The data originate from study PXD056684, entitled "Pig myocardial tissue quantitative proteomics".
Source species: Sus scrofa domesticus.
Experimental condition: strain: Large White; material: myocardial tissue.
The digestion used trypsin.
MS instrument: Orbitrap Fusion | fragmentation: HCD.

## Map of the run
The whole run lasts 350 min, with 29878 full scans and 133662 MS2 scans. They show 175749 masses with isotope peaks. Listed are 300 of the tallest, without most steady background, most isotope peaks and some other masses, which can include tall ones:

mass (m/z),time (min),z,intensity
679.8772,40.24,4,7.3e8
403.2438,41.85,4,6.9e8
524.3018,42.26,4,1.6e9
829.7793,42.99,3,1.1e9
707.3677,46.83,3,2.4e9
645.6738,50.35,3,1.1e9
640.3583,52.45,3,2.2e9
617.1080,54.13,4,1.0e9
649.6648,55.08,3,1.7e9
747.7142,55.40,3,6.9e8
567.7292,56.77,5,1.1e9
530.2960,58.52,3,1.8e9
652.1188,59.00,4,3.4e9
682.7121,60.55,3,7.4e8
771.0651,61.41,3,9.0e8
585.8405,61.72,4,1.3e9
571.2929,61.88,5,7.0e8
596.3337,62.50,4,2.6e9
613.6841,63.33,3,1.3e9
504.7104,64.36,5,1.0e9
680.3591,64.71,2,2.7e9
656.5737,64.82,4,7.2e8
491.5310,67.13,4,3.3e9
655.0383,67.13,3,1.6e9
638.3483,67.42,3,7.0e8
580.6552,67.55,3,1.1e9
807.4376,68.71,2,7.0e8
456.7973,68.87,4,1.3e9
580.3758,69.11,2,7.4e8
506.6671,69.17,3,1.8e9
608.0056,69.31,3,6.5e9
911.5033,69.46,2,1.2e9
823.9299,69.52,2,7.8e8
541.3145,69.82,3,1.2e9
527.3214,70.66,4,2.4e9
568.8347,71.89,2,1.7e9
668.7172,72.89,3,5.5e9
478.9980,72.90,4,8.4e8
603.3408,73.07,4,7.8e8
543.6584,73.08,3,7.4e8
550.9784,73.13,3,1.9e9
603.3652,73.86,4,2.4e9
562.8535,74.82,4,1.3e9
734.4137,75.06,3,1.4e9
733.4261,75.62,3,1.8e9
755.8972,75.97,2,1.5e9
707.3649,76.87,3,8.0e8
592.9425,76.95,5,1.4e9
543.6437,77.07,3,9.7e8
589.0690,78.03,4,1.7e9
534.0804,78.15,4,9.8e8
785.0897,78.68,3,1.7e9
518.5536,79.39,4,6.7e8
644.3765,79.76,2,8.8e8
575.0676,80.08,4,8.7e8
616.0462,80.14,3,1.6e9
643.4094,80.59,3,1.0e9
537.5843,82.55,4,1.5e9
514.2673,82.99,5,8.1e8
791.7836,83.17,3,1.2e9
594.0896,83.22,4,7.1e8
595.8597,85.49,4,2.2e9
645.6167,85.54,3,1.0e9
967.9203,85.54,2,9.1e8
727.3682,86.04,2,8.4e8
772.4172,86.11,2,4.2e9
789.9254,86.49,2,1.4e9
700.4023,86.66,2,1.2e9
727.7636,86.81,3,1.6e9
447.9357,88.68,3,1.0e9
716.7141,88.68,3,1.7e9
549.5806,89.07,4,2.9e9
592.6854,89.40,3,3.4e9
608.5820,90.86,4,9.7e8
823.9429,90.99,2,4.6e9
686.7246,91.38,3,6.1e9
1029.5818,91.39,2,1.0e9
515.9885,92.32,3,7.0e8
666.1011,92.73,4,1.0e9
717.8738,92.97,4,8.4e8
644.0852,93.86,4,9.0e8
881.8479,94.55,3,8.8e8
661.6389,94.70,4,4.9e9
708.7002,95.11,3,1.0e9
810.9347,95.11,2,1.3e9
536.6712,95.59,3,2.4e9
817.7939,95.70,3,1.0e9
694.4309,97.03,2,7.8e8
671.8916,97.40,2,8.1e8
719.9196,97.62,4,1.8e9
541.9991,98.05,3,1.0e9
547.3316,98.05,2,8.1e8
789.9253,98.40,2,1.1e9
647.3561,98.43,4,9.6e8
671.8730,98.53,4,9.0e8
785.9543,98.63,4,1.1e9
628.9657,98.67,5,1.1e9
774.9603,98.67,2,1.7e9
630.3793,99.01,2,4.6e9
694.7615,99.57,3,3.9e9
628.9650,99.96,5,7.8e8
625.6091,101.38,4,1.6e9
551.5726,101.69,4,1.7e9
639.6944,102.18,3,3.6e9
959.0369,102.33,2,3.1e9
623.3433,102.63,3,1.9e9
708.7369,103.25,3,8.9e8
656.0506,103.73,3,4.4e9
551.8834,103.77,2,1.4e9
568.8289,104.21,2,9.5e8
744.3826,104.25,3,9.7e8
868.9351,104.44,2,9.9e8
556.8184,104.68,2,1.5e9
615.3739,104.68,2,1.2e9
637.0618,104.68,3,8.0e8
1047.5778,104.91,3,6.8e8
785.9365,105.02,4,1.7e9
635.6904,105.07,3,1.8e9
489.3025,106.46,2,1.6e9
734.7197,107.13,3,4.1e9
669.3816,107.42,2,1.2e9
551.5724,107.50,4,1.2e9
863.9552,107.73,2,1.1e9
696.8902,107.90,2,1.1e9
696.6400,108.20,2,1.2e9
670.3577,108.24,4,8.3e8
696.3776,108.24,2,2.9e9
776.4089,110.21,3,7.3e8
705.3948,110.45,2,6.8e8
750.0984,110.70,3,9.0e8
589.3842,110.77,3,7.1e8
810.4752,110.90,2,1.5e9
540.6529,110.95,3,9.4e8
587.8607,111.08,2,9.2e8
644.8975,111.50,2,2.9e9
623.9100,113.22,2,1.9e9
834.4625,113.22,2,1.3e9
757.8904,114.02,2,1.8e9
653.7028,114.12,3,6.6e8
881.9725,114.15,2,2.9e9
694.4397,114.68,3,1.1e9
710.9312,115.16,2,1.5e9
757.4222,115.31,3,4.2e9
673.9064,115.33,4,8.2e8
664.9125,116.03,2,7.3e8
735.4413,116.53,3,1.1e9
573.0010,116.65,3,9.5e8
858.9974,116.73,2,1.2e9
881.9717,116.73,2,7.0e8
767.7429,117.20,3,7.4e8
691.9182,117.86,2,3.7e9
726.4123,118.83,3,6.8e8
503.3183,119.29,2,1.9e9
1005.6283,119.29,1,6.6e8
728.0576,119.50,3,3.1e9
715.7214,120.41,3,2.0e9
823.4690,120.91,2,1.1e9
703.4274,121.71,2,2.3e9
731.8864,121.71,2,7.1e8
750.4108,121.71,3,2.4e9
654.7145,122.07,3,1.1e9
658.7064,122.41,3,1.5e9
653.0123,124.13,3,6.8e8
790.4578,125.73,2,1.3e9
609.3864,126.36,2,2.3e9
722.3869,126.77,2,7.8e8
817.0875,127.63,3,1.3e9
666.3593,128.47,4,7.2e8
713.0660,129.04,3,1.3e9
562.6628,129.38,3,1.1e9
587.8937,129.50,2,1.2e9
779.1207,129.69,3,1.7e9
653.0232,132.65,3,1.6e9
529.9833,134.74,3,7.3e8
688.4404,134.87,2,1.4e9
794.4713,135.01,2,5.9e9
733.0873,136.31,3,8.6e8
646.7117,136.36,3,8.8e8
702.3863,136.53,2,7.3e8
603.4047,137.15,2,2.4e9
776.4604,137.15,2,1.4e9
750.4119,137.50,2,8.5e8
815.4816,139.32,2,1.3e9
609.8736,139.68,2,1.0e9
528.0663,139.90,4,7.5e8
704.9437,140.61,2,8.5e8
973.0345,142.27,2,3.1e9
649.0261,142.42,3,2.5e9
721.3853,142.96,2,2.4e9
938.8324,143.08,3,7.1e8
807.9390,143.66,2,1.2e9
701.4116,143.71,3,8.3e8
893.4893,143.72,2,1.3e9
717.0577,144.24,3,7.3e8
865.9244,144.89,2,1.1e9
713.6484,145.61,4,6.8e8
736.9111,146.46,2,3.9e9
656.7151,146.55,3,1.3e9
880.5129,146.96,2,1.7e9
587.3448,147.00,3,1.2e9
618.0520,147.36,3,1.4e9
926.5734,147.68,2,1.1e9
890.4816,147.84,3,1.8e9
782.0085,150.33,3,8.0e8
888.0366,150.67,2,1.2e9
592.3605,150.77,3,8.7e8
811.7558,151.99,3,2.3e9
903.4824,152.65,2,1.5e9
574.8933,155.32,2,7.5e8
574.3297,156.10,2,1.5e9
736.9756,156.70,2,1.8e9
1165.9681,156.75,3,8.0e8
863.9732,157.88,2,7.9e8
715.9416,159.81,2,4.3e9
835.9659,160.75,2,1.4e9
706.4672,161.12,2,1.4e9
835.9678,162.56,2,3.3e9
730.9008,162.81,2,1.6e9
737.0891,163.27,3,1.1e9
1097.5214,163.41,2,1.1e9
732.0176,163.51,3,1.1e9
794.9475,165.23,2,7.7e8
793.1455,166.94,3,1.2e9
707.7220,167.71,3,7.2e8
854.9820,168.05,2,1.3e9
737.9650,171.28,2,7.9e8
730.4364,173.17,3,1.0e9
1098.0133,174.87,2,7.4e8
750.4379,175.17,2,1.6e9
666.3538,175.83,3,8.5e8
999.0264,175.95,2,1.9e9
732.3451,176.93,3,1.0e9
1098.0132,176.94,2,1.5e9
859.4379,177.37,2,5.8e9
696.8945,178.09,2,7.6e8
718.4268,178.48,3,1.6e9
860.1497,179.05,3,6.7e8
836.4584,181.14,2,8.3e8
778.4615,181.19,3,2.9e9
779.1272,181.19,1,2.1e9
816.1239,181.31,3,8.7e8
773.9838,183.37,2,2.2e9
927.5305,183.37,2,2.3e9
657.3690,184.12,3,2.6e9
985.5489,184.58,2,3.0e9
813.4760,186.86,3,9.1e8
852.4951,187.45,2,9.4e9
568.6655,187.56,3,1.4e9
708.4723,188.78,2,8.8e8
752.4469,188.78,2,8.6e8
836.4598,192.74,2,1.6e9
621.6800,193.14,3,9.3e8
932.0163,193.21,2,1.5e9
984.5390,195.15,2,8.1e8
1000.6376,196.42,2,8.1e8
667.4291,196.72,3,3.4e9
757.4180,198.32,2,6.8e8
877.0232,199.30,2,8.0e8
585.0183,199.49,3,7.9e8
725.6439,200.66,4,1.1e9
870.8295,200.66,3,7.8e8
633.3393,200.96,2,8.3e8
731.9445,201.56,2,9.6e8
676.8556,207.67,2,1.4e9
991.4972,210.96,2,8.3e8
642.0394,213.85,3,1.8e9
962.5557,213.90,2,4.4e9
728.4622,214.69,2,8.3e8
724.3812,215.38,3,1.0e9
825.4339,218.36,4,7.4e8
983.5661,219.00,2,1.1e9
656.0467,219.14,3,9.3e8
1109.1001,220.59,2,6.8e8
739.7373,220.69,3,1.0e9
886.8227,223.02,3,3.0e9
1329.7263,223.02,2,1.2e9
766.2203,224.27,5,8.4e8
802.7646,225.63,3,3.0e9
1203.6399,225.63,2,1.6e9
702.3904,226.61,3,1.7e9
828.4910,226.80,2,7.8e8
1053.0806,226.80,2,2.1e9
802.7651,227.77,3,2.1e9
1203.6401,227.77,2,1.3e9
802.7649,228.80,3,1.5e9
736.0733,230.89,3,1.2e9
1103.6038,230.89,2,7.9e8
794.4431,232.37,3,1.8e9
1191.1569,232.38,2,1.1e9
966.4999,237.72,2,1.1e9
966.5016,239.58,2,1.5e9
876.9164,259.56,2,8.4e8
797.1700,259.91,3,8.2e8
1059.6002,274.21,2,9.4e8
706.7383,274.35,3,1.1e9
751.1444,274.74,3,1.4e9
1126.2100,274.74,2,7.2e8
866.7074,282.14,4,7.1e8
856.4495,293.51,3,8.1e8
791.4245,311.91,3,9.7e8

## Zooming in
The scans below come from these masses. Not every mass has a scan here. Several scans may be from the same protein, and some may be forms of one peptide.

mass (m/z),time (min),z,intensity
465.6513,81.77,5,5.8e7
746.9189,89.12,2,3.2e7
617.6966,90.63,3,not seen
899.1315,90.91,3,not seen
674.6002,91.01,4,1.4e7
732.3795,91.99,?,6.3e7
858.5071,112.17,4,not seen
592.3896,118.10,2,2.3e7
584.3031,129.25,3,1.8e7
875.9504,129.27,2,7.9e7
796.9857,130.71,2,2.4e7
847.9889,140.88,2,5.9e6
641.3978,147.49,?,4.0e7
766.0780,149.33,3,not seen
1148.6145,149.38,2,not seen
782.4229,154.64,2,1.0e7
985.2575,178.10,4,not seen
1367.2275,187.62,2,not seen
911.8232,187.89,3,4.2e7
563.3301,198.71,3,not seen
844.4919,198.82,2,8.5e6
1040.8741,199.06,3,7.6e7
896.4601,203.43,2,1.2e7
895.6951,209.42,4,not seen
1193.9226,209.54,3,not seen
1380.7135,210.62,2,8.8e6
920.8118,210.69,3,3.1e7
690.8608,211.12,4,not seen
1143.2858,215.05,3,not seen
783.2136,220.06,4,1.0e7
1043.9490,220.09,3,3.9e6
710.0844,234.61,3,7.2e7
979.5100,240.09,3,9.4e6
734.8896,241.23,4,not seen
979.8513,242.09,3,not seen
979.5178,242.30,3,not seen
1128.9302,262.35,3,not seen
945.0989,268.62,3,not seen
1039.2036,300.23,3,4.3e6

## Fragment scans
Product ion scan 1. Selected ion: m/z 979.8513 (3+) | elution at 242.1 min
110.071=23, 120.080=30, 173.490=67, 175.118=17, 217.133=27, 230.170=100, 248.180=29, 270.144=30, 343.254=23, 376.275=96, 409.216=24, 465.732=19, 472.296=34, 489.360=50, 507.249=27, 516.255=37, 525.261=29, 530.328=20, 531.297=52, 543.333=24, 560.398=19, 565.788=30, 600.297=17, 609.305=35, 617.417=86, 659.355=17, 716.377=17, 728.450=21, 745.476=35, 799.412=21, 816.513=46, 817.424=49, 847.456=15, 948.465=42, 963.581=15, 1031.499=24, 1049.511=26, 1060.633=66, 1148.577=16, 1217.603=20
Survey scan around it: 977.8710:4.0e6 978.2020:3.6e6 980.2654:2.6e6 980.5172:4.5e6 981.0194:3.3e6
Ranked matches:
1) (tmt)-VSN(deam)GAGTMTVSLVADENPFAQGALK(tmt) selected as M+1 (prob. 0.90)
Peak identities: 120.08 [imm. F]; 230.17 [intact tag]; 376.28 [y1]; 489.36 [y2]; 531.30 [b3]; 560.40 [y3]; 617.42 [y4]; 659.36 [b5]; 716.38 [b6]; 728.45 [y5-NH3]; 745.48 [y5]; 799.41 [b7-H2O]; 816.51 [y6]; 817.42 [b7]; 948.47 [b8]; 963.58 [y7]; 1031.50 [b9-H2O]; 1049.51 [b9]; 1060.63 [y8]; 1148.58 [b10]; 1217.60 [b11-H2O]

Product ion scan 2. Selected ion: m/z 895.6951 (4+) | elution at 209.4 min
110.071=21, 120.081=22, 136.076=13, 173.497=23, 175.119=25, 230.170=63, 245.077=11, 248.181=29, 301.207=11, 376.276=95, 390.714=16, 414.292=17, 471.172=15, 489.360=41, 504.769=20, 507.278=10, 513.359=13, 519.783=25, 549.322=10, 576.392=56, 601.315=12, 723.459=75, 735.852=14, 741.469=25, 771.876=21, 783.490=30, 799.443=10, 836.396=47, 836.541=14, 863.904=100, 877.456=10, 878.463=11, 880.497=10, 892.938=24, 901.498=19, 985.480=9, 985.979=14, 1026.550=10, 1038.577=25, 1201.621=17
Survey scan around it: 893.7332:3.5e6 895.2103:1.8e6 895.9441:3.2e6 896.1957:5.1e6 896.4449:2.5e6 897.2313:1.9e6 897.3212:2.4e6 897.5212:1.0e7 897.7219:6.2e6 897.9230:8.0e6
Ranked matches:
1) (tmt)-ALVLDC(cam)HYPEDEIGQEDEAQSDIFSIK(tmt) (prob. 0.99)
Peak identities: 110.07 [imm. H]; 120.08 [imm. F]; 136.08 [imm. Y]; 230.17 [intact tag]; 245.08 [ED internal]; 301.21 [b1]; 376.28 [y1]; 414.29 [b2]; 471.17 [PEDE internal]; 489.36 [y2]; 513.36 [b3]; 519.78 [b7++]; 576.39 [y3]; 601.32 [b8++]; 723.46 [y4]; 741.47 [b5]; 771.88 [b11++]; 836.40 [b12++]; 836.54 [y5]; 892.94 [b13++]; 901.50 [b6]; 985.48 [b15++]; 985.98 [b15++ M+1]; 1201.62 [b8]

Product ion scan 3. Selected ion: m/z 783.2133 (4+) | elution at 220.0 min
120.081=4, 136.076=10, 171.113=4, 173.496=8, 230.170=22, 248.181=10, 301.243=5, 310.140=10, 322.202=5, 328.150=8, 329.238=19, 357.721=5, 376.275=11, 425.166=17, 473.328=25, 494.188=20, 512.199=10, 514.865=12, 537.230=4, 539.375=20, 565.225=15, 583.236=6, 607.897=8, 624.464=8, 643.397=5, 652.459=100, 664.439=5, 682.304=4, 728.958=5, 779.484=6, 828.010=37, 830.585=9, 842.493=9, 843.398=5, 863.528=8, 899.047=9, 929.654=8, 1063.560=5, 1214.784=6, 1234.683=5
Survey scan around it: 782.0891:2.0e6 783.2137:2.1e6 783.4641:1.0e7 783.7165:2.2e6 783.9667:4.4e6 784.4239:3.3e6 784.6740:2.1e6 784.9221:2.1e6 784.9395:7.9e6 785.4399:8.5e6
Ranked matches:
1) (tmt)-VPLLPPDDSAVAAPTEIADVVK(tmt)PK(tmt) (prob. 0.99)
Peak identities: 171.11 [AV internal]; 230.17 [intact tag]; 301.24 [a1]; 310.14 [PPD internal]; 328.15 [PTE internal]; 329.24 [b1]; 376.28 [y1]; 425.17 [PPDD internal]; 473.33 [y2]; 512.20 [PPDDS internal]; 514.87 [y5++]; 539.38 [b3]; 583.24 [PPDDSA internal]; 607.90 [y7++]; 624.46 [a4]; 652.46 [b4]; 664.44 [y8++]; 728.96 [y9++]; 779.48 [y10++]; 828.01 [y11++]; 830.59 [y3]; 863.53 [y12++]; 899.05 [y13++]; 929.65 [y4]; 1214.78 [y7]; 1234.68 [b10]

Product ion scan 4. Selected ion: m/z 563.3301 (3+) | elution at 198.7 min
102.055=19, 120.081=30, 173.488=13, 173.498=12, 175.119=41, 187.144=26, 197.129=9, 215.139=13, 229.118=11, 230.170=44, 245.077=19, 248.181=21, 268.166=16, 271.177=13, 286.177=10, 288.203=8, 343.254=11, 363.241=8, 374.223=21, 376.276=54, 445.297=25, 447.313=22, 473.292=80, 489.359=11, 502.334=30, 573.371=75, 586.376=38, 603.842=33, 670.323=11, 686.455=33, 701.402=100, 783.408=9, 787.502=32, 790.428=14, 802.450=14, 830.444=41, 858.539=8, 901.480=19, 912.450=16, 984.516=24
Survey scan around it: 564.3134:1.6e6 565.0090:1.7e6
Ranked matches:
1) (tmt)-SGVLDEATIATILR (prob. 0.99)
Peak identities: 102.06 [imm. E]; 175.12 [y1]; 187.14 [TI-CO internal]; 197.13 [TI-H2O internal]; 215.14 [TI internal]; 229.12 [LD internal]; 230.17 [intact tag]; 245.08 [DE internal]; 268.17 [ATI-H2O internal]; 271.18 [y2-NH3]; 286.18 [ATI internal]; 288.20 [y2]; 374.22 [b2]; 445.30 [a3]; 473.29 [b3]; 502.33 [y4]; 573.37 [y5]; 586.38 [b4]; 686.46 [y6]; 701.40 [b5]; 787.50 [y7]; 802.45 [a6]; 830.44 [b6]; 858.54 [y8]; 901.48 [b7]; 984.52 [b8-H2O]

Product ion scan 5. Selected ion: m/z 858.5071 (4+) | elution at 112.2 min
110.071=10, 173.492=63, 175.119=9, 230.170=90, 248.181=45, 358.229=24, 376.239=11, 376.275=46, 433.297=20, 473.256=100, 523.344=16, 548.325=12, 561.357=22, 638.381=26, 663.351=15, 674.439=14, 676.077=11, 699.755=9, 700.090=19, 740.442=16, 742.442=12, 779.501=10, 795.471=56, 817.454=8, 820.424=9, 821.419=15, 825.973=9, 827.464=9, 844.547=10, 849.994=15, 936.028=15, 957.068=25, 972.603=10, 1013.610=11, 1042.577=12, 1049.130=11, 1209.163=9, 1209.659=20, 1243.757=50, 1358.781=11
Ranked matches: no reliable match

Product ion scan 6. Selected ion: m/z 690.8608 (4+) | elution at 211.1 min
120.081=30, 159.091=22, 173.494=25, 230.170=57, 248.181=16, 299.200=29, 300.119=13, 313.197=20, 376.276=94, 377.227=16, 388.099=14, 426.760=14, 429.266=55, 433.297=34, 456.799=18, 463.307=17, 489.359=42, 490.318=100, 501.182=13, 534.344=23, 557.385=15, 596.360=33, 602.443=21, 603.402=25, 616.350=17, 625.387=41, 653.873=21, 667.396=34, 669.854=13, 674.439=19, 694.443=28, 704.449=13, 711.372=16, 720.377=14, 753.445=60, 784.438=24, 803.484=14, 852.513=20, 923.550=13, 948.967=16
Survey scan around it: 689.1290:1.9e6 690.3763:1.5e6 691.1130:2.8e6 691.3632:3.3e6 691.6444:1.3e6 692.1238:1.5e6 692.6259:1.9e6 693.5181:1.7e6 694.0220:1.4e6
Ranked matches:
1) (tmt)-AQPVQVAEGSEPDSFWEALGGK(tmt) (prob. 0.99)
Peak identities: 120.08 [imm. F]; 159.09 [imm. W]; 230.17 [intact tag]; 300.12 [PDS internal]; 376.28 [y1]; 429.27 [b2]; 433.30 [y2]; 490.32 [y3]; 603.40 [y4]; 625.39 [b4]; 669.85 [y10++]; 674.44 [y5]; 753.45 [b5]; 803.48 [y6]; 852.51 [b6]; 923.55 [b7]

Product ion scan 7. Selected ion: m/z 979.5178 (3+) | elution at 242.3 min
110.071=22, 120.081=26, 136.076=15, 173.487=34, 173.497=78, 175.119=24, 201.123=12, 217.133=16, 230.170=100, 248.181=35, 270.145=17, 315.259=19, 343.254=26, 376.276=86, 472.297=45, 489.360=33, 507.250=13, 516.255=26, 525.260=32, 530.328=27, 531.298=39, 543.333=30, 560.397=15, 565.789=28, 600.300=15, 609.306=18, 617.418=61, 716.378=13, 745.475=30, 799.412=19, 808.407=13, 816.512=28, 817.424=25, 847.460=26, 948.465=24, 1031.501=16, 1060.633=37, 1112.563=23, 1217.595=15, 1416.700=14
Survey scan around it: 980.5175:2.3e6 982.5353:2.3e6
Ranked matches:
1) (tmt)-VSN(deam)GAGTMTVSLVADENPFAQGALK(tmt) (prob. 0.85)
Peak identities: 120.08 [imm. F]; 230.17 [intact tag]; 376.28 [y1]; 489.36 [y2]; 531.30 [b3]; 560.40 [y3]; 617.42 [y4]; 716.38 [b6]; 745.48 [y5]; 799.41 [b7-H2O]; 816.51 [y6]; 817.42 [b7]; 948.47 [b8]; 1031.50 [b9-H2O]; 1060.63 [y8]; 1217.60 [b11-H2O]

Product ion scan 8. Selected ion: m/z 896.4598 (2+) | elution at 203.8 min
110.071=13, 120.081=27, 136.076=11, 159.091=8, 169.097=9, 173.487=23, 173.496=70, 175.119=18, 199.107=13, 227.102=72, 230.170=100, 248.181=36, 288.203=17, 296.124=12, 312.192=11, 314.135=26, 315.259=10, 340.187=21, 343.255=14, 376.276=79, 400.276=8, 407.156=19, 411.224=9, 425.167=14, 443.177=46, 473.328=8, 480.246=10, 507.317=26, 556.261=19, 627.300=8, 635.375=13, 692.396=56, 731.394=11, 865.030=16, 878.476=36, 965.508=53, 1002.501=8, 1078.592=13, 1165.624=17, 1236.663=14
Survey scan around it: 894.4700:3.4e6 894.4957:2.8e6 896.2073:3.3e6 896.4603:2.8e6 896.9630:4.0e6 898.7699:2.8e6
Ranked matches:
1) (ac)-SSPEIASLSWGQMK(tmt) (prob. 0.98)
Peak identities: 159.09 [imm. W]; 199.11 [PE-CO internal]; 227.10 [PE internal]; 230.17 [intact tag]; 296.12 [b3-H2O]; 314.14 [b3]; 340.19 [PEI internal]; 376.28 [y1]; 411.22 [PEIA internal]; 425.17 [b4-H2O]; 443.18 [b4]; 507.32 [y2]; 556.26 [b5]; 627.30 [b6]; 635.38 [y3]; 692.40 [y4]; 878.48 [y5]; 965.51 [y6]; 1078.59 [y7]; 1165.62 [y8]; 1236.66 [y9]

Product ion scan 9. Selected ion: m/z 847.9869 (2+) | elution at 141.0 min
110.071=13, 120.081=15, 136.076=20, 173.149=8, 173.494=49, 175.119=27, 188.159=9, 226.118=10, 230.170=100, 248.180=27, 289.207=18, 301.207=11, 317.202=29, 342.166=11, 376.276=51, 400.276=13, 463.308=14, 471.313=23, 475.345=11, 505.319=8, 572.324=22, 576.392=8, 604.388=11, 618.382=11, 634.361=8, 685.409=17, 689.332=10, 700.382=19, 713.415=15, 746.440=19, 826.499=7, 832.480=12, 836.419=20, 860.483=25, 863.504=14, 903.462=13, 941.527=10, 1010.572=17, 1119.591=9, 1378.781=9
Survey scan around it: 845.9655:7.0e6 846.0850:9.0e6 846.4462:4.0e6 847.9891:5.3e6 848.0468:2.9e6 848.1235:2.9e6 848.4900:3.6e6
Ranked matches:
1) (tmt)-SPSAIFSAELSK(tmt) (prob. 0.99)
Peak identities: 120.08 [imm. F]; 230.17 [intact tag]; 289.21 [a1]; 317.20 [b1]; 376.28 [y1]; 463.31 [y2]; 572.32 [b4]; 576.39 [y3]; 685.41 [b5]; 832.48 [b6]; 863.50 [y6]; 1010.57 [y7]; 1119.59 [b9]; 1378.78 [y11]

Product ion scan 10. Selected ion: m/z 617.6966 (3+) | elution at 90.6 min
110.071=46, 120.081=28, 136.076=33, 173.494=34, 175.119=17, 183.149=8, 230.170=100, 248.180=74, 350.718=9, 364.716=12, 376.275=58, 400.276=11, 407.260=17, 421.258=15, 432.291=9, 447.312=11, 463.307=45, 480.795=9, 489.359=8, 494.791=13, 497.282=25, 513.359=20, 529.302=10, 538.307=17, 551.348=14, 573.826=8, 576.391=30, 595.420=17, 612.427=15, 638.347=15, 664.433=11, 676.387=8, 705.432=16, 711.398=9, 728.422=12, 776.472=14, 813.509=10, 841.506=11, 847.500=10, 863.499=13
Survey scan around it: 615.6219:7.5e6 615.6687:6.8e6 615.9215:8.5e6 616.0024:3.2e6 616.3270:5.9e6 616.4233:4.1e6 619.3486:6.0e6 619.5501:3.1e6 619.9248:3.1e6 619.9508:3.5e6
Relative to scan 9, the neutral mass is about 156.11 Da heavier. Shared peaks include that scan's y1, y2, y3 and y6. Moved by the same mass: scan 9's b4 to 728.42 (b5 here), b5 to 841.51 (b6 here).
Ranked matches:
1) (tmt)-RSPSAIFSAELSK(tmt) (prob. 0.99)
Peak identities: 120.08 [imm. F]; 230.17 [intact tag]; 364.72 [b5++]; 376.28 [y1]; 421.26 [b6++]; 463.31 [y2]; 494.79 [b7++]; 529.30 [b8-H2O++]; 538.31 [b8++]; 573.83 [b9++]; 576.39 [y3]; 638.35 [b10++]; 705.43 [y4]; 711.40 [b5-NH3]; 728.42 [b5]; 776.47 [y5]; 813.51 [a6]; 841.51 [b6]; 863.50 [y6]

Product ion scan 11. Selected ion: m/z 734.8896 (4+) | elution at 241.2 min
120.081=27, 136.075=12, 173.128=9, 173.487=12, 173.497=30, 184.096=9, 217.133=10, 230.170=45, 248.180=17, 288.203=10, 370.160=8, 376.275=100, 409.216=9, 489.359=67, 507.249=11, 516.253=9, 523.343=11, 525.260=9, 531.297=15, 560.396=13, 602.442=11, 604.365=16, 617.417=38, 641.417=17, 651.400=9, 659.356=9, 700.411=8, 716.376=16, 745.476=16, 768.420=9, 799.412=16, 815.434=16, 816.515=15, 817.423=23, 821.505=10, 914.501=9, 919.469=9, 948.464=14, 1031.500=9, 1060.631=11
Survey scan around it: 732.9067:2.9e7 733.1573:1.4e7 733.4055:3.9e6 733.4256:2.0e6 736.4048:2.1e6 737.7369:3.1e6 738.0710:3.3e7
Same neutral mass as scan 7, at another charge. Recurring here: that scan's b8, y1, y2, y3, y4, y5, y6 and y8.
Ranked matches:
1) (tmt)-VSN(deam)GAGTMTVSLVADENPFAQGALK(tmt) (prob. 0.95)
Peak identities: 120.08 [imm. F]; 230.17 [intact tag]; 376.28 [y1]; 489.36 [y2]; 531.30 [b3]; 560.40 [y3]; 617.42 [y4]; 659.36 [b5]; 716.38 [b6]; 745.48 [y5]; 799.41 [b7-H2O]; 816.52 [y6]; 817.42 [b7]; 948.46 [b8]; 1031.50 [b9-H2O]; 1060.63 [y8]

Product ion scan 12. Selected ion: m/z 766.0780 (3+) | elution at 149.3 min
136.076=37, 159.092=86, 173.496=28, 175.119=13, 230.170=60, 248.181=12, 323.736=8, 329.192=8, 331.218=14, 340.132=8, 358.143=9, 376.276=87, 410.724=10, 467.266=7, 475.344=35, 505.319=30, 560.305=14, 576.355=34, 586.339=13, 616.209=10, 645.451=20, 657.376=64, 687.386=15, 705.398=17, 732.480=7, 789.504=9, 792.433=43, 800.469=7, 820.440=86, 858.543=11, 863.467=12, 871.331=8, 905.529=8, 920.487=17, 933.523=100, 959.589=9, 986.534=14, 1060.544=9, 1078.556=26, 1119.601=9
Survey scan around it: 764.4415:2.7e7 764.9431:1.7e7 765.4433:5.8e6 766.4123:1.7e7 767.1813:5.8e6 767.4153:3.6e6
Ranked matches:
1) (tmt)-TPSAAYLWVGTGASEAEK(tmt) (prob. 0.99)
Peak identities: 136.08 [imm. Y]; 159.09 [imm. W]; 230.17 [intact tag]; 331.22 [b1]; 376.28 [y1]; 505.32 [y2]; 576.36 [y3]; 586.34 [b4]; 657.38 [b5]; 687.39 [y4-H2O]; 705.40 [y4]; 792.43 [y5]; 820.44 [b6]; 863.47 [y6]; 905.53 [a7]; 920.49 [y7]; 933.52 [b7]; 1060.54 [y9-H2O]; 1078.56 [y9]; 1119.60 [b8]

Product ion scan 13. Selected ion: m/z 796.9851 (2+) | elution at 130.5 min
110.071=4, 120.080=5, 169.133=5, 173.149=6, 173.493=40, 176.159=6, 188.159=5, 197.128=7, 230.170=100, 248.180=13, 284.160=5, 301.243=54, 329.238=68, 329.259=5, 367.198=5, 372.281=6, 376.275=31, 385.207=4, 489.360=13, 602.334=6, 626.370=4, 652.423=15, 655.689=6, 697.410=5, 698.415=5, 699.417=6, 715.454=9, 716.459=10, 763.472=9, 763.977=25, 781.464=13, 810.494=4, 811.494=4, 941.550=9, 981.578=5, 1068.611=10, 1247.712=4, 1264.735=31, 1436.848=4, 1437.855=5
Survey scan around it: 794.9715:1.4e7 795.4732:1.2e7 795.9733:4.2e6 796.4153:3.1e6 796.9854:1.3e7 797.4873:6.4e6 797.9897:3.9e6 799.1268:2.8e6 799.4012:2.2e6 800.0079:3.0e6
Ranked matches:
1) (tmt)-VPVSTVEYLK(tmt) (prob. 0.99)
Peak identities: 169.13 [PV-CO internal]; 197.13 [PV internal]; 230.17 [intact tag]; 284.16 [PVS internal]; 301.24 [a1]; 329.24 [b1]; 376.28 [y1]; 385.21 [PVST internal]; 489.36 [y2]; 652.42 [y3]; 781.46 [y4]; 941.55 [b7]; 981.58 [y6]; 1068.61 [y7]; 1247.71 [y9-NH3]; 1264.74 [y9]

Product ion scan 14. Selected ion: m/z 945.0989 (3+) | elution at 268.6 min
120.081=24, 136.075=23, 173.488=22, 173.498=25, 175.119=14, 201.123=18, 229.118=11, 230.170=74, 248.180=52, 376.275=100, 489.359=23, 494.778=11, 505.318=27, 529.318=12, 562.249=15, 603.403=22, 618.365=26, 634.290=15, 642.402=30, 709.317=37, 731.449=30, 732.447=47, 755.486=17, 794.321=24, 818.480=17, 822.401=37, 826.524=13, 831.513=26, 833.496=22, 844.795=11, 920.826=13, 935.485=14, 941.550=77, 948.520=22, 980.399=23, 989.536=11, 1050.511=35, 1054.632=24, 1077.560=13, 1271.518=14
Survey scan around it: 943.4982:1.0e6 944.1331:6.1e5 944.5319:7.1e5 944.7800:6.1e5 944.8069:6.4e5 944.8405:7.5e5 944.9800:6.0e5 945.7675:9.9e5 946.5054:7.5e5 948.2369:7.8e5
Ranked matches:
1) (tmt)-GDC(cam)FILDLGNDIYQWC(cam)GSNSNR (prob. 0.90)
Peak identities: 120.08 [imm. F]; 136.08 [imm. Y]; 175.12 [y1]; 230.17 [intact tag]; 562.25 [b3]; 634.29 [y6]; 709.32 [b4]; 794.32 [y7]; 822.40 [b5]; 935.49 [b6]; 980.40 [y8]; 1050.51 [b7]; 1271.52 [y10]

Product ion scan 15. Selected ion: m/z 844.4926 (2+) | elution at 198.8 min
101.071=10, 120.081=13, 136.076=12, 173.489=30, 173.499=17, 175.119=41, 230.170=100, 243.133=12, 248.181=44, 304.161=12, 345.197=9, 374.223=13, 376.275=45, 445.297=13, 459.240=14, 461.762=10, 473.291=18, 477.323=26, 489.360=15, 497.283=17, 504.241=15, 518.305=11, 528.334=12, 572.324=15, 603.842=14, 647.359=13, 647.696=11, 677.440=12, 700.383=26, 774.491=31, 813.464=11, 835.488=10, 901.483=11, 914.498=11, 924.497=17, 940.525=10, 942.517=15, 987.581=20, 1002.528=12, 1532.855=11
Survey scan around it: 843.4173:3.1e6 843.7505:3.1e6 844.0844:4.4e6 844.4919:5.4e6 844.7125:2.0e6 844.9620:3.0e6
The same neutral mass as scan 4, at another charge and at about the same time. Shared peaks include that scan's b2, b3, b7 and y1.
Ranked matches:
1) (tmt)-SGVLDEATIATILR (prob. 0.90)
Peak identities: 175.12 [y1]; 230.17 [intact tag]; 374.22 [b2]; 445.30 [a3]; 473.29 [b3]; 835.49 [prec-H2O++]; 901.48 [b7]; 987.58 [y9]; 1002.53 [b8]
Likely also present: (tmt)-NDLQLQVQAEQDNLADAEER (3+), giving 304.16 [y2]; 459.24 [b2]; 504.24 [y4]; 572.32 [b3]; 700.38 [b4]; 813.46 [b5]

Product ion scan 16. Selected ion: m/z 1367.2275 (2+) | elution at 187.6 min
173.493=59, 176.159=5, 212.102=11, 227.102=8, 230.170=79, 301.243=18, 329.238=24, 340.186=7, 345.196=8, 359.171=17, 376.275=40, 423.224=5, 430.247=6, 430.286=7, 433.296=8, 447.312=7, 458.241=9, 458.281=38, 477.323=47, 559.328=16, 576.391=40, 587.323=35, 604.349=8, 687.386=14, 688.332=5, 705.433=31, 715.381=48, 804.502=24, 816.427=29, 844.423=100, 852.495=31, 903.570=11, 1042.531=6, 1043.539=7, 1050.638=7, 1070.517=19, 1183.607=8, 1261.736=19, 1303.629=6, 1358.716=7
Ranked matches:
1) (tmt)-VEEQEPELTSTPNFVVEVTK(tmt) (prob. 0.99)
Peak identities: 212.10 [PN internal]; 227.10 [EP internal]; 230.17 [intact tag]; 301.24 [a1]; 329.24 [b1]; 340.19 [PEL internal]; 359.17 [PNF internal]; 376.28 [y1]; 430.29 [a2]; 458.24 [PNFV internal]; 458.28 [b2]; 477.32 [y2]; 559.33 [a3]; 576.39 [y3]; 587.32 [b3]; 687.39 [a4]; 705.43 [y4]; 715.38 [b4]; 804.50 [y5]; 816.43 [a5]; 844.42 [b5]; 903.57 [y6]; 1042.53 [a7]; 1043.54 [a7 M+1]; 1050.64 [y7]; 1070.52 [b7]; 1183.61 [b8]; 1261.74 [y9]; 1358.72 [prec-NH3++]

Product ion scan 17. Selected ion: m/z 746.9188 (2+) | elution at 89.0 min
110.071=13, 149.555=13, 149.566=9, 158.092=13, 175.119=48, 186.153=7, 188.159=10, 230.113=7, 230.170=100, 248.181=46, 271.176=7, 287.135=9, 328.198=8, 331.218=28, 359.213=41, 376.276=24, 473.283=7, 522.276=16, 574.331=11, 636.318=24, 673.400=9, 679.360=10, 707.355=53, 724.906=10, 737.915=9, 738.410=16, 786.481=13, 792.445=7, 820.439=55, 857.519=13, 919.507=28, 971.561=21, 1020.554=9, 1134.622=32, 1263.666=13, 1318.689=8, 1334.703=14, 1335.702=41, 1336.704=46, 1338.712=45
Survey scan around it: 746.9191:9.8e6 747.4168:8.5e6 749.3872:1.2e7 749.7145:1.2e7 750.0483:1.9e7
Ranked matches:
1) (tmt)-EYNALVTQGLR (prob. 0.99)
Peak identities: 158.09 [y1-NH3]; 175.12 [y1]; 230.11 [TQ internal]; 230.17 [intact tag]; 271.18 [y2-NH3]; 287.14 [TQG internal]; 328.20 [y3-NH3]; 331.22 [a1]; 359.21 [b1]; 473.28 [y4]; 522.28 [b2]; 574.33 [y5]; 636.32 [b3]; 673.40 [y6]; 679.36 [a4]; 707.36 [b4]; 737.92 [prec-H2O++]; 738.41 [prec-NH3++]; 786.48 [y7]; 792.45 [a5]; 820.44 [b5]; 857.52 [y8]; 919.51 [b6]; 971.56 [y9]; 1020.55 [b7]; 1134.62 [y10]

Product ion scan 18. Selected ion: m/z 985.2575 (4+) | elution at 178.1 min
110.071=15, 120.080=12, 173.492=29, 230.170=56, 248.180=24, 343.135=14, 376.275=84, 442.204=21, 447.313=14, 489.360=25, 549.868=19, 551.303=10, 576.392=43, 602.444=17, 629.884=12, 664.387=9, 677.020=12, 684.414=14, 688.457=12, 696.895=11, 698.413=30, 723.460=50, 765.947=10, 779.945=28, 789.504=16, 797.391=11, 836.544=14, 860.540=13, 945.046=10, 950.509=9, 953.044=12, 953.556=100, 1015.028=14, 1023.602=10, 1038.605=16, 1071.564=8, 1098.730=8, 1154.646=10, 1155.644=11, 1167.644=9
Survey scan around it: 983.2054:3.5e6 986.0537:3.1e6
Ranked matches:
1) (tmt)-K(tmt)ALVLDC(cam)HYPEDEIGQEDEAQSDIFSIK(tmt) selected as M+1 (prob. 0.75)
2) (tmt)-K(tmt)ALVLDC(cam)HYPEDEIGQEDEAQ(deam)SDIFSIK(tmt) (prob. 0.10)
The extra dalton could be deamidation or an isotope peak.
Peak identities (top candidate): 110.07 [imm. H]; 120.08 [imm. F]; 230.17 [intact tag]; 376.28 [y1]; 489.36 [y2]; 549.87 [b6++]; 576.39 [y3]; 629.88 [b7++]; 677.02 [b13+++]; 698.41 [b8++]; 723.46 [y4]; 779.95 [b9++]; 797.39 [y12-NH3++]; 836.54 [y5]; 950.51 [b12++]; 1015.03 [b13++]; 1038.61 [y7]; 1071.56 [b14++]; 1098.73 [b6]

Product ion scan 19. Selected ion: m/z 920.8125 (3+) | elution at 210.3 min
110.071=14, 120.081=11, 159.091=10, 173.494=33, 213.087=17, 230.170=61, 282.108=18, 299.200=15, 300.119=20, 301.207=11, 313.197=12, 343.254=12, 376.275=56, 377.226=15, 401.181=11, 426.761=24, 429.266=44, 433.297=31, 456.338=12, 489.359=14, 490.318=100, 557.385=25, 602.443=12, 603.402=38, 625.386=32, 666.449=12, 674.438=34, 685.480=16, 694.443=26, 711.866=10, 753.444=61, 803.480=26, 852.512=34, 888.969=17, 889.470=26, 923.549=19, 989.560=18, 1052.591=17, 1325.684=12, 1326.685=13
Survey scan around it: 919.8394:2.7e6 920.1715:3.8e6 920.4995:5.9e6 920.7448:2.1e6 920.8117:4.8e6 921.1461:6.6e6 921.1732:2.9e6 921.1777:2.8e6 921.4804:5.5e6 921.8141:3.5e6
The same neutral mass as scan 6, at another charge. Recurring here: scan 6's b6, b7, y1, y2, y3, y4, y5 and y6.
Ranked matches:
1) (tmt)-AQPVQVAEGSEPDSFWEALGGK(tmt) (prob. 0.99)
Peak identities: 120.08 [imm. F]; 159.09 [imm. W]; 213.09 [PD internal]; 230.17 [intact tag]; 282.11 [PDS-H2O internal]; 300.12 [PDS internal]; 301.21 [b1]; 376.28 [y1]; 429.27 [b2]; 433.30 [y2]; 490.32 [y3]; 603.40 [y4]; 625.39 [b4]; 674.44 [y5]; 753.44 [b5]; 803.48 [y6]; 852.51 [b6]; 923.55 [b7]; 989.56 [y7]; 1052.59 [b8]; 1325.68 [b11]; 1326.69 [b11 M+1]

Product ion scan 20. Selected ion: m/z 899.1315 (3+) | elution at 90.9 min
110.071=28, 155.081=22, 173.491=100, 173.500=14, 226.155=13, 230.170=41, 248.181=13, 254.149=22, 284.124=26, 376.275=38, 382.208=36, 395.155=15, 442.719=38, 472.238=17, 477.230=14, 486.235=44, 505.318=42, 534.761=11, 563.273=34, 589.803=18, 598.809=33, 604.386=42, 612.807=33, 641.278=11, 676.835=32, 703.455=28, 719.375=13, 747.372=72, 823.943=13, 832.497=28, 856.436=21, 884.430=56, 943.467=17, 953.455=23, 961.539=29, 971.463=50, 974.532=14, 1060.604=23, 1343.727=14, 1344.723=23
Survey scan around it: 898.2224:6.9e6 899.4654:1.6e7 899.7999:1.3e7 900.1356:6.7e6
Ranked matches:
1) (tmt)-ETGTEHSPGVQPADVEEVVEK(tmt) (prob. 0.99)
Peak identities: 110.07 [imm. H]; 155.08 [PG internal]; 230.17 [intact tag]; 254.15 [PGV internal]; 284.12 [PAD internal]; 376.28 [y1]; 382.21 [PGVQ internal]; 442.72 [b6++]; 477.23 [b7-H2O++]; 486.24 [b7++]; 505.32 [y2]; 534.76 [b8++]; 563.27 [b9++]; 604.39 [y3]; 612.81 [b10++]; 641.28 [PADVEE internal]; 676.84 [b11++]; 703.46 [y4]; 719.38 [a5]; 747.37 [b5]; 832.50 [y5]; 856.44 [a6]; 884.43 [b6]; 943.47 [a7]; 953.46 [b7-H2O]; 961.54 [y6]; 971.46 [b7]; 1060.60 [y7]; 1343.73 [y10]; 1344.72 [y10 M+1]

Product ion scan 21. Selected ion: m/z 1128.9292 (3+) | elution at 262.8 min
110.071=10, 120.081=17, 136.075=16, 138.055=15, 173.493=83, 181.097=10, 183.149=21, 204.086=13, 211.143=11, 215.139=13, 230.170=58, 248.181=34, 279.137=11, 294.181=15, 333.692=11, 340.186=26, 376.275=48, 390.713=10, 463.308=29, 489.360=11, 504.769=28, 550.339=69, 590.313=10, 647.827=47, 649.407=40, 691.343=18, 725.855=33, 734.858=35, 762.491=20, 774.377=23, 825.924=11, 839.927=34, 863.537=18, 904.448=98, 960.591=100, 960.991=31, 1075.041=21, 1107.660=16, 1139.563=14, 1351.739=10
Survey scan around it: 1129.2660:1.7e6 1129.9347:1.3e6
Ranked matches:
1) (tmt)-IRESETFSDSSPIEIIDEFPTLVSSK(tmt) (prob. 0.99)
Peak identities: 120.08 [imm. F]; 183.15 [PI-CO internal]; 211.14 [PI internal]; 215.14 [TL internal]; 230.17 [intact tag]; 340.19 [PIE internal]; 376.28 [y1]; 463.31 [y2]; 550.34 [y3]; 590.31 [b8++]; 647.83 [b9++]; 649.41 [y4]; 691.34 [b10++]; 725.86 [b11-H2O++]; 734.86 [b11++]; 762.49 [y5]; 774.38 [b12-H2O++]; 839.93 [b13++]; 863.54 [y6]; 904.45 [b14++]; 960.59 [y7]; 960.99 [b15++]; 1075.04 [b17++]; 1107.66 [y8]; 1139.56 [b18++]; 1351.74 [y10]

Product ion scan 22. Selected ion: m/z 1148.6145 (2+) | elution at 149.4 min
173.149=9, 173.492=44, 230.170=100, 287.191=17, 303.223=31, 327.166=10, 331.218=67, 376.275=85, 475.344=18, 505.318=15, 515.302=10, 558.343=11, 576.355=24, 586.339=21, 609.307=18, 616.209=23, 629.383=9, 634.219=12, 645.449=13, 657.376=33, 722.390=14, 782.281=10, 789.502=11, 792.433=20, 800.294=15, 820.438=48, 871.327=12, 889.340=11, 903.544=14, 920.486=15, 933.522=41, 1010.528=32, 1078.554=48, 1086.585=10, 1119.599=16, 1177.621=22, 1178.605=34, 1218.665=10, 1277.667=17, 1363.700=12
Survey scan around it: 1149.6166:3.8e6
Same neutral mass as scan 12, in a different charge state and at about the same time. Recurring here: scan 12's b7, b8, y1, y2, y3, y5, y7 and y9.
Ranked matches:
1) (tmt)-TPSAAYLWVGTGASEAEK(tmt) (prob. 0.99)
Peak identities: 230.17 [intact tag]; 303.22 [a1]; 327.17 [PSAA internal]; 331.22 [b1]; 376.28 [y1]; 505.32 [y2]; 515.30 [b3]; 558.34 [y3-H2O]; 576.36 [y3]; 586.34 [b4]; 629.38 [a5]; 657.38 [b5]; 792.43 [y5]; 820.44 [b6]; 920.49 [y7]; 933.52 [b7]; 1078.55 [y9]; 1119.60 [b8]; 1177.62 [y10]; 1218.67 [b9]; 1363.70 [y11]

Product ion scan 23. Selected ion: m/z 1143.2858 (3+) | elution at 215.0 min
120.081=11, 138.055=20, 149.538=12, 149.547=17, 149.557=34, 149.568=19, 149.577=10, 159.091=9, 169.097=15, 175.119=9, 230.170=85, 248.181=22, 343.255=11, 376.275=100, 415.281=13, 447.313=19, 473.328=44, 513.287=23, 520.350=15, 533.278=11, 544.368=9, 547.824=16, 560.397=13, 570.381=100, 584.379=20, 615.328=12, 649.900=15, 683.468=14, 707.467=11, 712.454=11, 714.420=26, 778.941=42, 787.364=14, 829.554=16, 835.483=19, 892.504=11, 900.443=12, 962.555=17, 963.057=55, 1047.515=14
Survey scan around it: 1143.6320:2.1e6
Ranked matches:
1) (tmt)-EK(tmt)IPLQMEELNTSVYSN(deam)DGLFIAK(tmt) (prob. 0.60)
2) (tmt)-EK(tmt)IPLQMEELNTSVYSNDGLFIAK(tmt) selected as M+1 (prob. 0.20)
3) (tmt)-EK(tmt)IPLQMEELN(deam)TSVYSNDGLFIAK(tmt) (prob. 0.10)
The extra dalton could be deamidation or an isotope peak.
Peak identities (top candidate): 120.08 [imm. F]; 230.17 [intact tag]; 376.28 [y1]; 415.28 [b3++]; 447.31 [y2]; 520.35 [b5++]; 560.40 [y3]; 584.38 [b6++]; 649.90 [b7++]; 707.47 [y4]; 714.42 [b8++]; 778.94 [b9++]; 829.55 [b3]; 835.48 [b10++]; 892.50 [b11++]

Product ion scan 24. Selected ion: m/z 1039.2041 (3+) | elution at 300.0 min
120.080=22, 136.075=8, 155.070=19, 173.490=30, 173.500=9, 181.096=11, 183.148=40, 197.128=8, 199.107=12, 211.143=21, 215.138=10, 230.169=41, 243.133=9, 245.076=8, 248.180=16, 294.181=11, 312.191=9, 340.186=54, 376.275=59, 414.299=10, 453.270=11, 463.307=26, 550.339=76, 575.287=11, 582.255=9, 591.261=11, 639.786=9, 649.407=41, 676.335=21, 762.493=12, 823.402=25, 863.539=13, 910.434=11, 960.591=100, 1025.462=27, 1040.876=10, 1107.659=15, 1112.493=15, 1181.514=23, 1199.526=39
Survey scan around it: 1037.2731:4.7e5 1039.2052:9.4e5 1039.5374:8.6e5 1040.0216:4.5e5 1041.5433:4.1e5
Against scan 21, this peptide measures about 269.18 Da lighter. Recurring here: that scan's y1, y2, y3, y4, y5, y6, y7 and y8.
Ranked matches:
1) (tmt)-ESETFSDSSPIEIIDEFPTLVSSK(tmt) (prob. 0.99)
Peak identities: 120.08 [imm. F]; 181.10 [PT-H2O internal]; 183.15 [PI-CO internal]; 197.13 [TL-H2O internal]; 199.11 [PT internal]; 211.14 [PI internal]; 215.14 [TL internal]; 230.17 [intact tag]; 243.13 [IE internal]; 245.08 [DE internal]; 294.18 [PTL-H2O internal]; 312.19 [PTL internal]; 340.19 [PIE internal]; 376.28 [y1]; 453.27 [PIEI internal]; 463.31 [y2]; 550.34 [y3]; 575.29 [b3]; 649.41 [y4]; 676.34 [b4]; 762.49 [y5]; 823.40 [b5]; 863.54 [y6]; 910.43 [b6]; 960.59 [y7]; 1025.46 [b7]; 1107.66 [y8]; 1112.49 [b8]; 1181.51 [b9-H2O]; 1199.53 [b9]

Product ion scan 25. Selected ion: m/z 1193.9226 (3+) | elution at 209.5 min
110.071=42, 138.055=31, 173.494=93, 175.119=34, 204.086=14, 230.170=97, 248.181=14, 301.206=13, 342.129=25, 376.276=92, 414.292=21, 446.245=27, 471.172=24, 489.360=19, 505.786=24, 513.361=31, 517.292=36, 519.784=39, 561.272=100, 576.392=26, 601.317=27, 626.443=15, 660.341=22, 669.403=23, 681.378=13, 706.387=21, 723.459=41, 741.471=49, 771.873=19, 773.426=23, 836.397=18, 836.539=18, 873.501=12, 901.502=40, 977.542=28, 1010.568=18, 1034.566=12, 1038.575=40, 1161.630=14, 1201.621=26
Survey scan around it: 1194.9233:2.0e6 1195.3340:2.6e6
The same neutral mass as scan 2, in a different charge state and at about the same time. Recurring here: scan 2's b8++, b11++, b12++, y1, y2, y3, y4 and y5.
Ranked matches:
1) (tmt)-ALVLDC(cam)HYPEDEIGQEDEAQSDIFSIK(tmt) (prob. 0.99)
Peak identities: 110.07 [imm. H]; 230.17 [intact tag]; 301.21 [b1]; 342.13 [PED internal]; 376.28 [y1]; 414.29 [b2]; 471.17 [PEDE internal]; 489.36 [y2]; 513.36 [b3]; 519.78 [b7++]; 576.39 [y3]; 601.32 [b8++]; 626.44 [b4]; 723.46 [y4]; 741.47 [b5]; 771.87 [b11++]; 836.40 [b12++]; 836.54 [y5]; 873.50 [a6]; 901.50 [b6]; 1201.62 [b8]

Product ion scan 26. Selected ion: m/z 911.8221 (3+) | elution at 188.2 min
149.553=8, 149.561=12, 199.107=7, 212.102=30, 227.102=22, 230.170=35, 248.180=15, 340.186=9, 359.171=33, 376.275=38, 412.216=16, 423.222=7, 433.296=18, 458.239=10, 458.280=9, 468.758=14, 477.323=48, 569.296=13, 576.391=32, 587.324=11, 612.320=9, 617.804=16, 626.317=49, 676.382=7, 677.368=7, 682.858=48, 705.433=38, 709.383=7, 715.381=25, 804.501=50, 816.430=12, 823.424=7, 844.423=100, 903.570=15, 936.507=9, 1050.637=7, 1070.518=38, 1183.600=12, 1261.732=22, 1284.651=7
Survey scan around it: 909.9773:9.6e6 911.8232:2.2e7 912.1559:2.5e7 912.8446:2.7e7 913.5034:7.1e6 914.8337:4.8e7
The same neutral mass as scan 16, at another charge. The peaks in common include that scan's y1, y2, y3, y4, y5, y6, y7 and y9.
Ranked matches:
1) (tmt)-VEEQEPELTSTPNFVVEVTK(tmt) (prob. 0.99)
Peak identities: 199.11 [TP internal]; 212.10 [PN internal]; 227.10 [EP internal]; 230.17 [intact tag]; 340.19 [PEL internal]; 359.17 [PNF internal]; 376.28 [y1]; 458.24 [PNFV internal]; 458.28 [b2]; 477.32 [y2]; 576.39 [y3]; 587.32 [b3]; 705.43 [y4]; 715.38 [b4]; 804.50 [y5]; 816.43 [a5]; 844.42 [b5]; 903.57 [y6]; 1050.64 [y7]; 1070.52 [b7]; 1183.60 [b8]; 1261.73 [y9]; 1284.65 [b9]

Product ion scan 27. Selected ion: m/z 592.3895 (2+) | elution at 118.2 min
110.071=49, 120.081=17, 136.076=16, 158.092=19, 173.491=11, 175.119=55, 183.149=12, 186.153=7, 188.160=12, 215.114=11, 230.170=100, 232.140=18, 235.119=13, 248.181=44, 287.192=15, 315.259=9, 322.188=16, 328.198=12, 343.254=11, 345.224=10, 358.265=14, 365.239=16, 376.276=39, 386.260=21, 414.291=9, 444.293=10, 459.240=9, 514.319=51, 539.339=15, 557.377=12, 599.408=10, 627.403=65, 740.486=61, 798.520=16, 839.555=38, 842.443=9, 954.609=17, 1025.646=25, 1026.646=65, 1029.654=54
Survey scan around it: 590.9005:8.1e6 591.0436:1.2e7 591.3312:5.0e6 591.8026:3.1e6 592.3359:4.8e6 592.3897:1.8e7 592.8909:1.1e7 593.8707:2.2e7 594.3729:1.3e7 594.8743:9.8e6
Ranked matches:
1) (tmt)-GVQILVIGR (prob. 0.99)
Peak identities: 158.09 [y1-NH3]; 175.12 [y1]; 215.11 [y2-NH3]; 230.17 [intact tag]; 232.14 [y2]; 287.19 [b1]; 328.20 [y3-NH3]; 345.22 [y3]; 358.27 [a2]; 386.26 [b2]; 444.29 [y4]; 514.32 [b3]; 557.38 [y5]; 599.41 [a4]; 627.40 [b4]; 740.49 [b5]; 798.52 [y7]; 839.56 [b6]

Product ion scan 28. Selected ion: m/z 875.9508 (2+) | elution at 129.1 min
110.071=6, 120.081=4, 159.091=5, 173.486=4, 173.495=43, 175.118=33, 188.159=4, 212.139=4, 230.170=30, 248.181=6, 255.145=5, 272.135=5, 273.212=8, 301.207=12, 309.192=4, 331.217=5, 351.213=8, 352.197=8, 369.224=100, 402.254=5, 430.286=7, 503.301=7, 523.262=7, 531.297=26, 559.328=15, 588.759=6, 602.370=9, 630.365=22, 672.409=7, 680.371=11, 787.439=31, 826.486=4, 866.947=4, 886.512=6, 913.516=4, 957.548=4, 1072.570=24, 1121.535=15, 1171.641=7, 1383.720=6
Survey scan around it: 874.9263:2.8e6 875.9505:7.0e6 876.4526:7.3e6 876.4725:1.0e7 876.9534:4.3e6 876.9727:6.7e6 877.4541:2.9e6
Ranked matches:
1) (tmt)-ATEVPVSWESFNR (prob. 0.99)
Peak identities: 120.08 [imm. F]; 159.09 [imm. W]; 175.12 [y1]; 230.17 [intact tag]; 272.14 [y2-NH3]; 273.21 [a1]; 301.21 [b1]; 402.25 [b2]; 503.30 [a3]; 523.26 [y4]; 531.30 [b3]; 602.37 [a4]; 630.37 [b4]; 826.49 [b6]; 866.95 [prec-H2O++]; 913.52 [b7]; 1121.54 [y9]
Likely also present: (tmt)-TVELDVADVPDPPR (2+), giving 369.22 [y3]; 430.29 [b2]; 559.33 [b3]; 672.41 [b4]; 680.37 [y6]; 787.44 [b5]; 886.51 [b6]; 957.55 [b7]; 1072.57 [b8]; 1171.64 [b9]; 1383.72 [b11]

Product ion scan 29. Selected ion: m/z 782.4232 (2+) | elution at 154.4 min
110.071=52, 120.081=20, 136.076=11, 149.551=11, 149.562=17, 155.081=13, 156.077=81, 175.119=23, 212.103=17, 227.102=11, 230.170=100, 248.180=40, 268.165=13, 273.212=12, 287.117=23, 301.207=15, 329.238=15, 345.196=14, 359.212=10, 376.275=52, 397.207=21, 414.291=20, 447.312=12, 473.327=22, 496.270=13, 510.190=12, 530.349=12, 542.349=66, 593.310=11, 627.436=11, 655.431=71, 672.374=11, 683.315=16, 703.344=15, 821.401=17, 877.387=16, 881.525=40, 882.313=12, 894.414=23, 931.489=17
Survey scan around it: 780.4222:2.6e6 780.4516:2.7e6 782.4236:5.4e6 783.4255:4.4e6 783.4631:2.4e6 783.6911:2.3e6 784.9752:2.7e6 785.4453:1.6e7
Ranked matches:
1) (tmt)-ALQLPEPGLEMH (prob. 0.99)
Peak identities: 110.07 [imm. H]; 155.08 [PG internal]; 156.08 [y1]; 227.10 [PE internal]; 230.17 [intact tag]; 268.17 [PGL internal]; 273.21 [a1]; 287.12 [y2]; 301.21 [b1]; 397.21 [EPGL internal]; 414.29 [b2]; 542.35 [b3]; 627.44 [a4]; 655.43 [b4]; 683.32 [y6]; 881.53 [b6]

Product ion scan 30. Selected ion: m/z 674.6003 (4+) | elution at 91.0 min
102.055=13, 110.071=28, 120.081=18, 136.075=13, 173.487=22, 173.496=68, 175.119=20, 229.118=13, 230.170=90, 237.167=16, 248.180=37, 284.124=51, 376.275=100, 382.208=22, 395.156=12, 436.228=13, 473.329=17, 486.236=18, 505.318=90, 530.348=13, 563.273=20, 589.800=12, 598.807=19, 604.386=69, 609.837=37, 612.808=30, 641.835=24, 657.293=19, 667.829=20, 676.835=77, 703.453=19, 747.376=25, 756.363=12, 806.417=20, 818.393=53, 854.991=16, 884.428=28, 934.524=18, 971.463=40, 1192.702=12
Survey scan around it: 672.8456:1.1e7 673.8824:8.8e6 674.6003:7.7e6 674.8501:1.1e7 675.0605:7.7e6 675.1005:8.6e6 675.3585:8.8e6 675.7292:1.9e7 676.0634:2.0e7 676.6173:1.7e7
The same neutral mass as scan 20, in a different charge state and at about the same time. Shared peaks include scan 20's b7++, b9++, b10++, b11++, y1, y2, y3 and y4.
Ranked matches:
1) (tmt)-ETGTEHSPGVQPADVEEVVEK(tmt) (prob. 0.99)
Peak identities: 102.06 [imm. E]; 110.07 [imm. H]; 229.12 [VE internal]; 230.17 [intact tag]; 284.12 [PAD internal]; 376.28 [y1]; 382.21 [PGVQ internal]; 486.24 [b7++]; 505.32 [y2]; 563.27 [b9++]; 604.39 [y3]; 612.81 [b10++]; 667.83 [b11-H2O++]; 676.84 [b11++]; 703.45 [y4]; 747.38 [b5]; 818.39 [b14++]; 884.43 [b6]; 971.46 [b7]

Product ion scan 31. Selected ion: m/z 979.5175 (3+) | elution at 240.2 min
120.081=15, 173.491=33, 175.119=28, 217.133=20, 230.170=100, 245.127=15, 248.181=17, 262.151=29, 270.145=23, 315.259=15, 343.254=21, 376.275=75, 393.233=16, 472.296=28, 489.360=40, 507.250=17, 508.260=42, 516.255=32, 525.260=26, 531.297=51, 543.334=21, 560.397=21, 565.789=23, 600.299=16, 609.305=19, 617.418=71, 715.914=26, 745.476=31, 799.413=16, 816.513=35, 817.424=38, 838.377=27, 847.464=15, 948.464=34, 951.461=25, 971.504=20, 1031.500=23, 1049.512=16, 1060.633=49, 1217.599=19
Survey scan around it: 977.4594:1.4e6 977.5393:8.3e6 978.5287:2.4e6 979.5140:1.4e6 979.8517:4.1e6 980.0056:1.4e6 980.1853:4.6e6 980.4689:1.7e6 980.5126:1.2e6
Same precursor as scan 7, but 2 min earlier. Shared peaks include scan 7's b8, y1, y2, y3, y4, y5, y6 and y8.
Ranked matches:
1) (tmt)-VSN(deam)GAGTMTVSLVADENPFAQGALK(tmt) (prob. 0.85)
Peak identities: 120.08 [imm. F]; 217.13 [PF-CO internal]; 230.17 [intact tag]; 245.13 [PF internal]; 376.28 [y1]; 489.36 [y2]; 531.30 [b3]; 560.40 [y3]; 617.42 [y4]; 745.48 [y5]; 799.41 [b7-H2O]; 816.51 [y6]; 817.42 [b7]; 948.46 [b8]; 1031.50 [b9-H2O]; 1049.51 [b9]; 1060.63 [y8]; 1217.60 [b11-H2O]

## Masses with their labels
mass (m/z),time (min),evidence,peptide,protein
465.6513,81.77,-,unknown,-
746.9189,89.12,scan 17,(tmt)-EYNALVTQGLR,AAMDC
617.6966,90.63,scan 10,(tmt)-RSPSAIFSAELSK(tmt),RTN4
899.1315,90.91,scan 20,(tmt)-ETGTEHSPGVQPADVEEVVEK(tmt),AAMDC
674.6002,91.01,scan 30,(tmt)-ETGTEHSPGVQPADVEEVVEK(tmt),AAMDC
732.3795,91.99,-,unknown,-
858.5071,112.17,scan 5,unknown,-
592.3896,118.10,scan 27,(tmt)-GVQILVIGR,AAMDC
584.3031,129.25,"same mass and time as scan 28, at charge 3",(tmt)-ATEVPVSWESFNR,GSN
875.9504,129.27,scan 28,(tmt)-ATEVPVSWESFNR,GSN
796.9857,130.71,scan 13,(tmt)-VPVSTVEYLK(tmt),AAMDC
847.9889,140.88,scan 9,(tmt)-SPSAIFSAELSK(tmt),RTN4
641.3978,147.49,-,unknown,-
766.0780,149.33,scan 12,(tmt)-TPSAAYLWVGTGASEAEK(tmt),GSN
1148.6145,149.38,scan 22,(tmt)-TPSAAYLWVGTGASEAEK(tmt),GSN
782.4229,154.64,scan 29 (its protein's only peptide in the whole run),(tmt)-ALQLPEPGLEMH,TMEM126A (rests on one peptide)
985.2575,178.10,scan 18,(tmt)-K(tmt)ALVLDC(cam)HYPEDEIGQEDEAQSDIFSIK(tmt) selected as M+1 (uncertain),C1QBP
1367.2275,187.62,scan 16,(tmt)-VEEQEPELTSTPNFVVEVTK(tmt),C1QBP
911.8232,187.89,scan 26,(tmt)-VEEQEPELTSTPNFVVEVTK(tmt),C1QBP
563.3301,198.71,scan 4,(tmt)-SGVLDEATIATILR,OXSR1
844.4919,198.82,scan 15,(tmt)-SGVLDEATIATILR,OXSR1
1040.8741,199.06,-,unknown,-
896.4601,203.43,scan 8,(ac)-SSPEIASLSWGQMK(tmt),AAMDC
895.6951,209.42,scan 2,(tmt)-ALVLDC(cam)HYPEDEIGQEDEAQSDIFSIK(tmt),C1QBP
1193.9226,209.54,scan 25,(tmt)-ALVLDC(cam)HYPEDEIGQEDEAQSDIFSIK(tmt),C1QBP
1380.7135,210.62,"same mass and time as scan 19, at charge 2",(tmt)-AQPVQVAEGSEPDSFWEALGGK(tmt),GSN
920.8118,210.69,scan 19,(tmt)-AQPVQVAEGSEPDSFWEALGGK(tmt),GSN
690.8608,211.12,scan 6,(tmt)-AQPVQVAEGSEPDSFWEALGGK(tmt),GSN
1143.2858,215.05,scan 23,(tmt)-EK(tmt)IPLQMEELNTSVYSN(deam)DGLFIAK(tmt) (uncertain),RTN4
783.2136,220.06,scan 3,(tmt)-VPLLPPDDSAVAAPTEIADVVK(tmt)PK(tmt),RTN4
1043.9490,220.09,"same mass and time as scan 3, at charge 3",(tmt)-VPLLPPDDSAVAAPTEIADVVK(tmt)PK(tmt),RTN4
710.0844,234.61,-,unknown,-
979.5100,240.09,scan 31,(tmt)-VSN(deam)GAGTMTVSLVADENPFAQGALK(tmt),GSN
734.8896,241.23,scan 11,(tmt)-VSN(deam)GAGTMTVSLVADENPFAQGALK(tmt),GSN
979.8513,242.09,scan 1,(tmt)-VSN(deam)GAGTMTVSLVADENPFAQGALK(tmt) selected as M+1,GSN
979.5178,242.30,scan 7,(tmt)-VSN(deam)GAGTMTVSLVADENPFAQGALK(tmt),GSN
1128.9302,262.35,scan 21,(tmt)-IRESETFSDSSPIEIIDEFPTLVSSK(tmt),RTN4
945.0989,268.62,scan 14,(tmt)-GDC(cam)FILDLGNDIYQWC(cam)GSNSNR,GSN
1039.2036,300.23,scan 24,(tmt)-ESETFSDSSPIEIIDEFPTLVSSK(tmt),RTN4

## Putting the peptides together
- Scans 1, 6, 7, 11, 12, 14, 19, 22, 28 and 31: 5 peptides of Gelsolin (GSN, P20305). These scans cover residues 190-224, 293-317, 588-605 and 617-638 of its 772 residues.
- Scans 2, 16, 18, 25 and 26: 3 peptides of Complement component 1 Q subcomponent-binding protein, mitochondrial (C1QBP, A0A0D5BWD2). These scans cover residues 155-174 and 179-206 of its 281 residues.
- Scans 3, 9, 10, 21, 23 and 24: 6 peptides of Reticulon (RTN4, A0A8D1UIZ3). These scans cover residues 833-856, 860-885, 955-978 and 997-1009 of its 1199 residues.
- Scans 8, 13, 17, 20, 27 and 30: 5 peptides of Mth938 domain-containing protein (AAMDC, A0A4X1U924). These scans cover residues 9-22, 47-76, 84-93 and 110-120 of its 129 residues.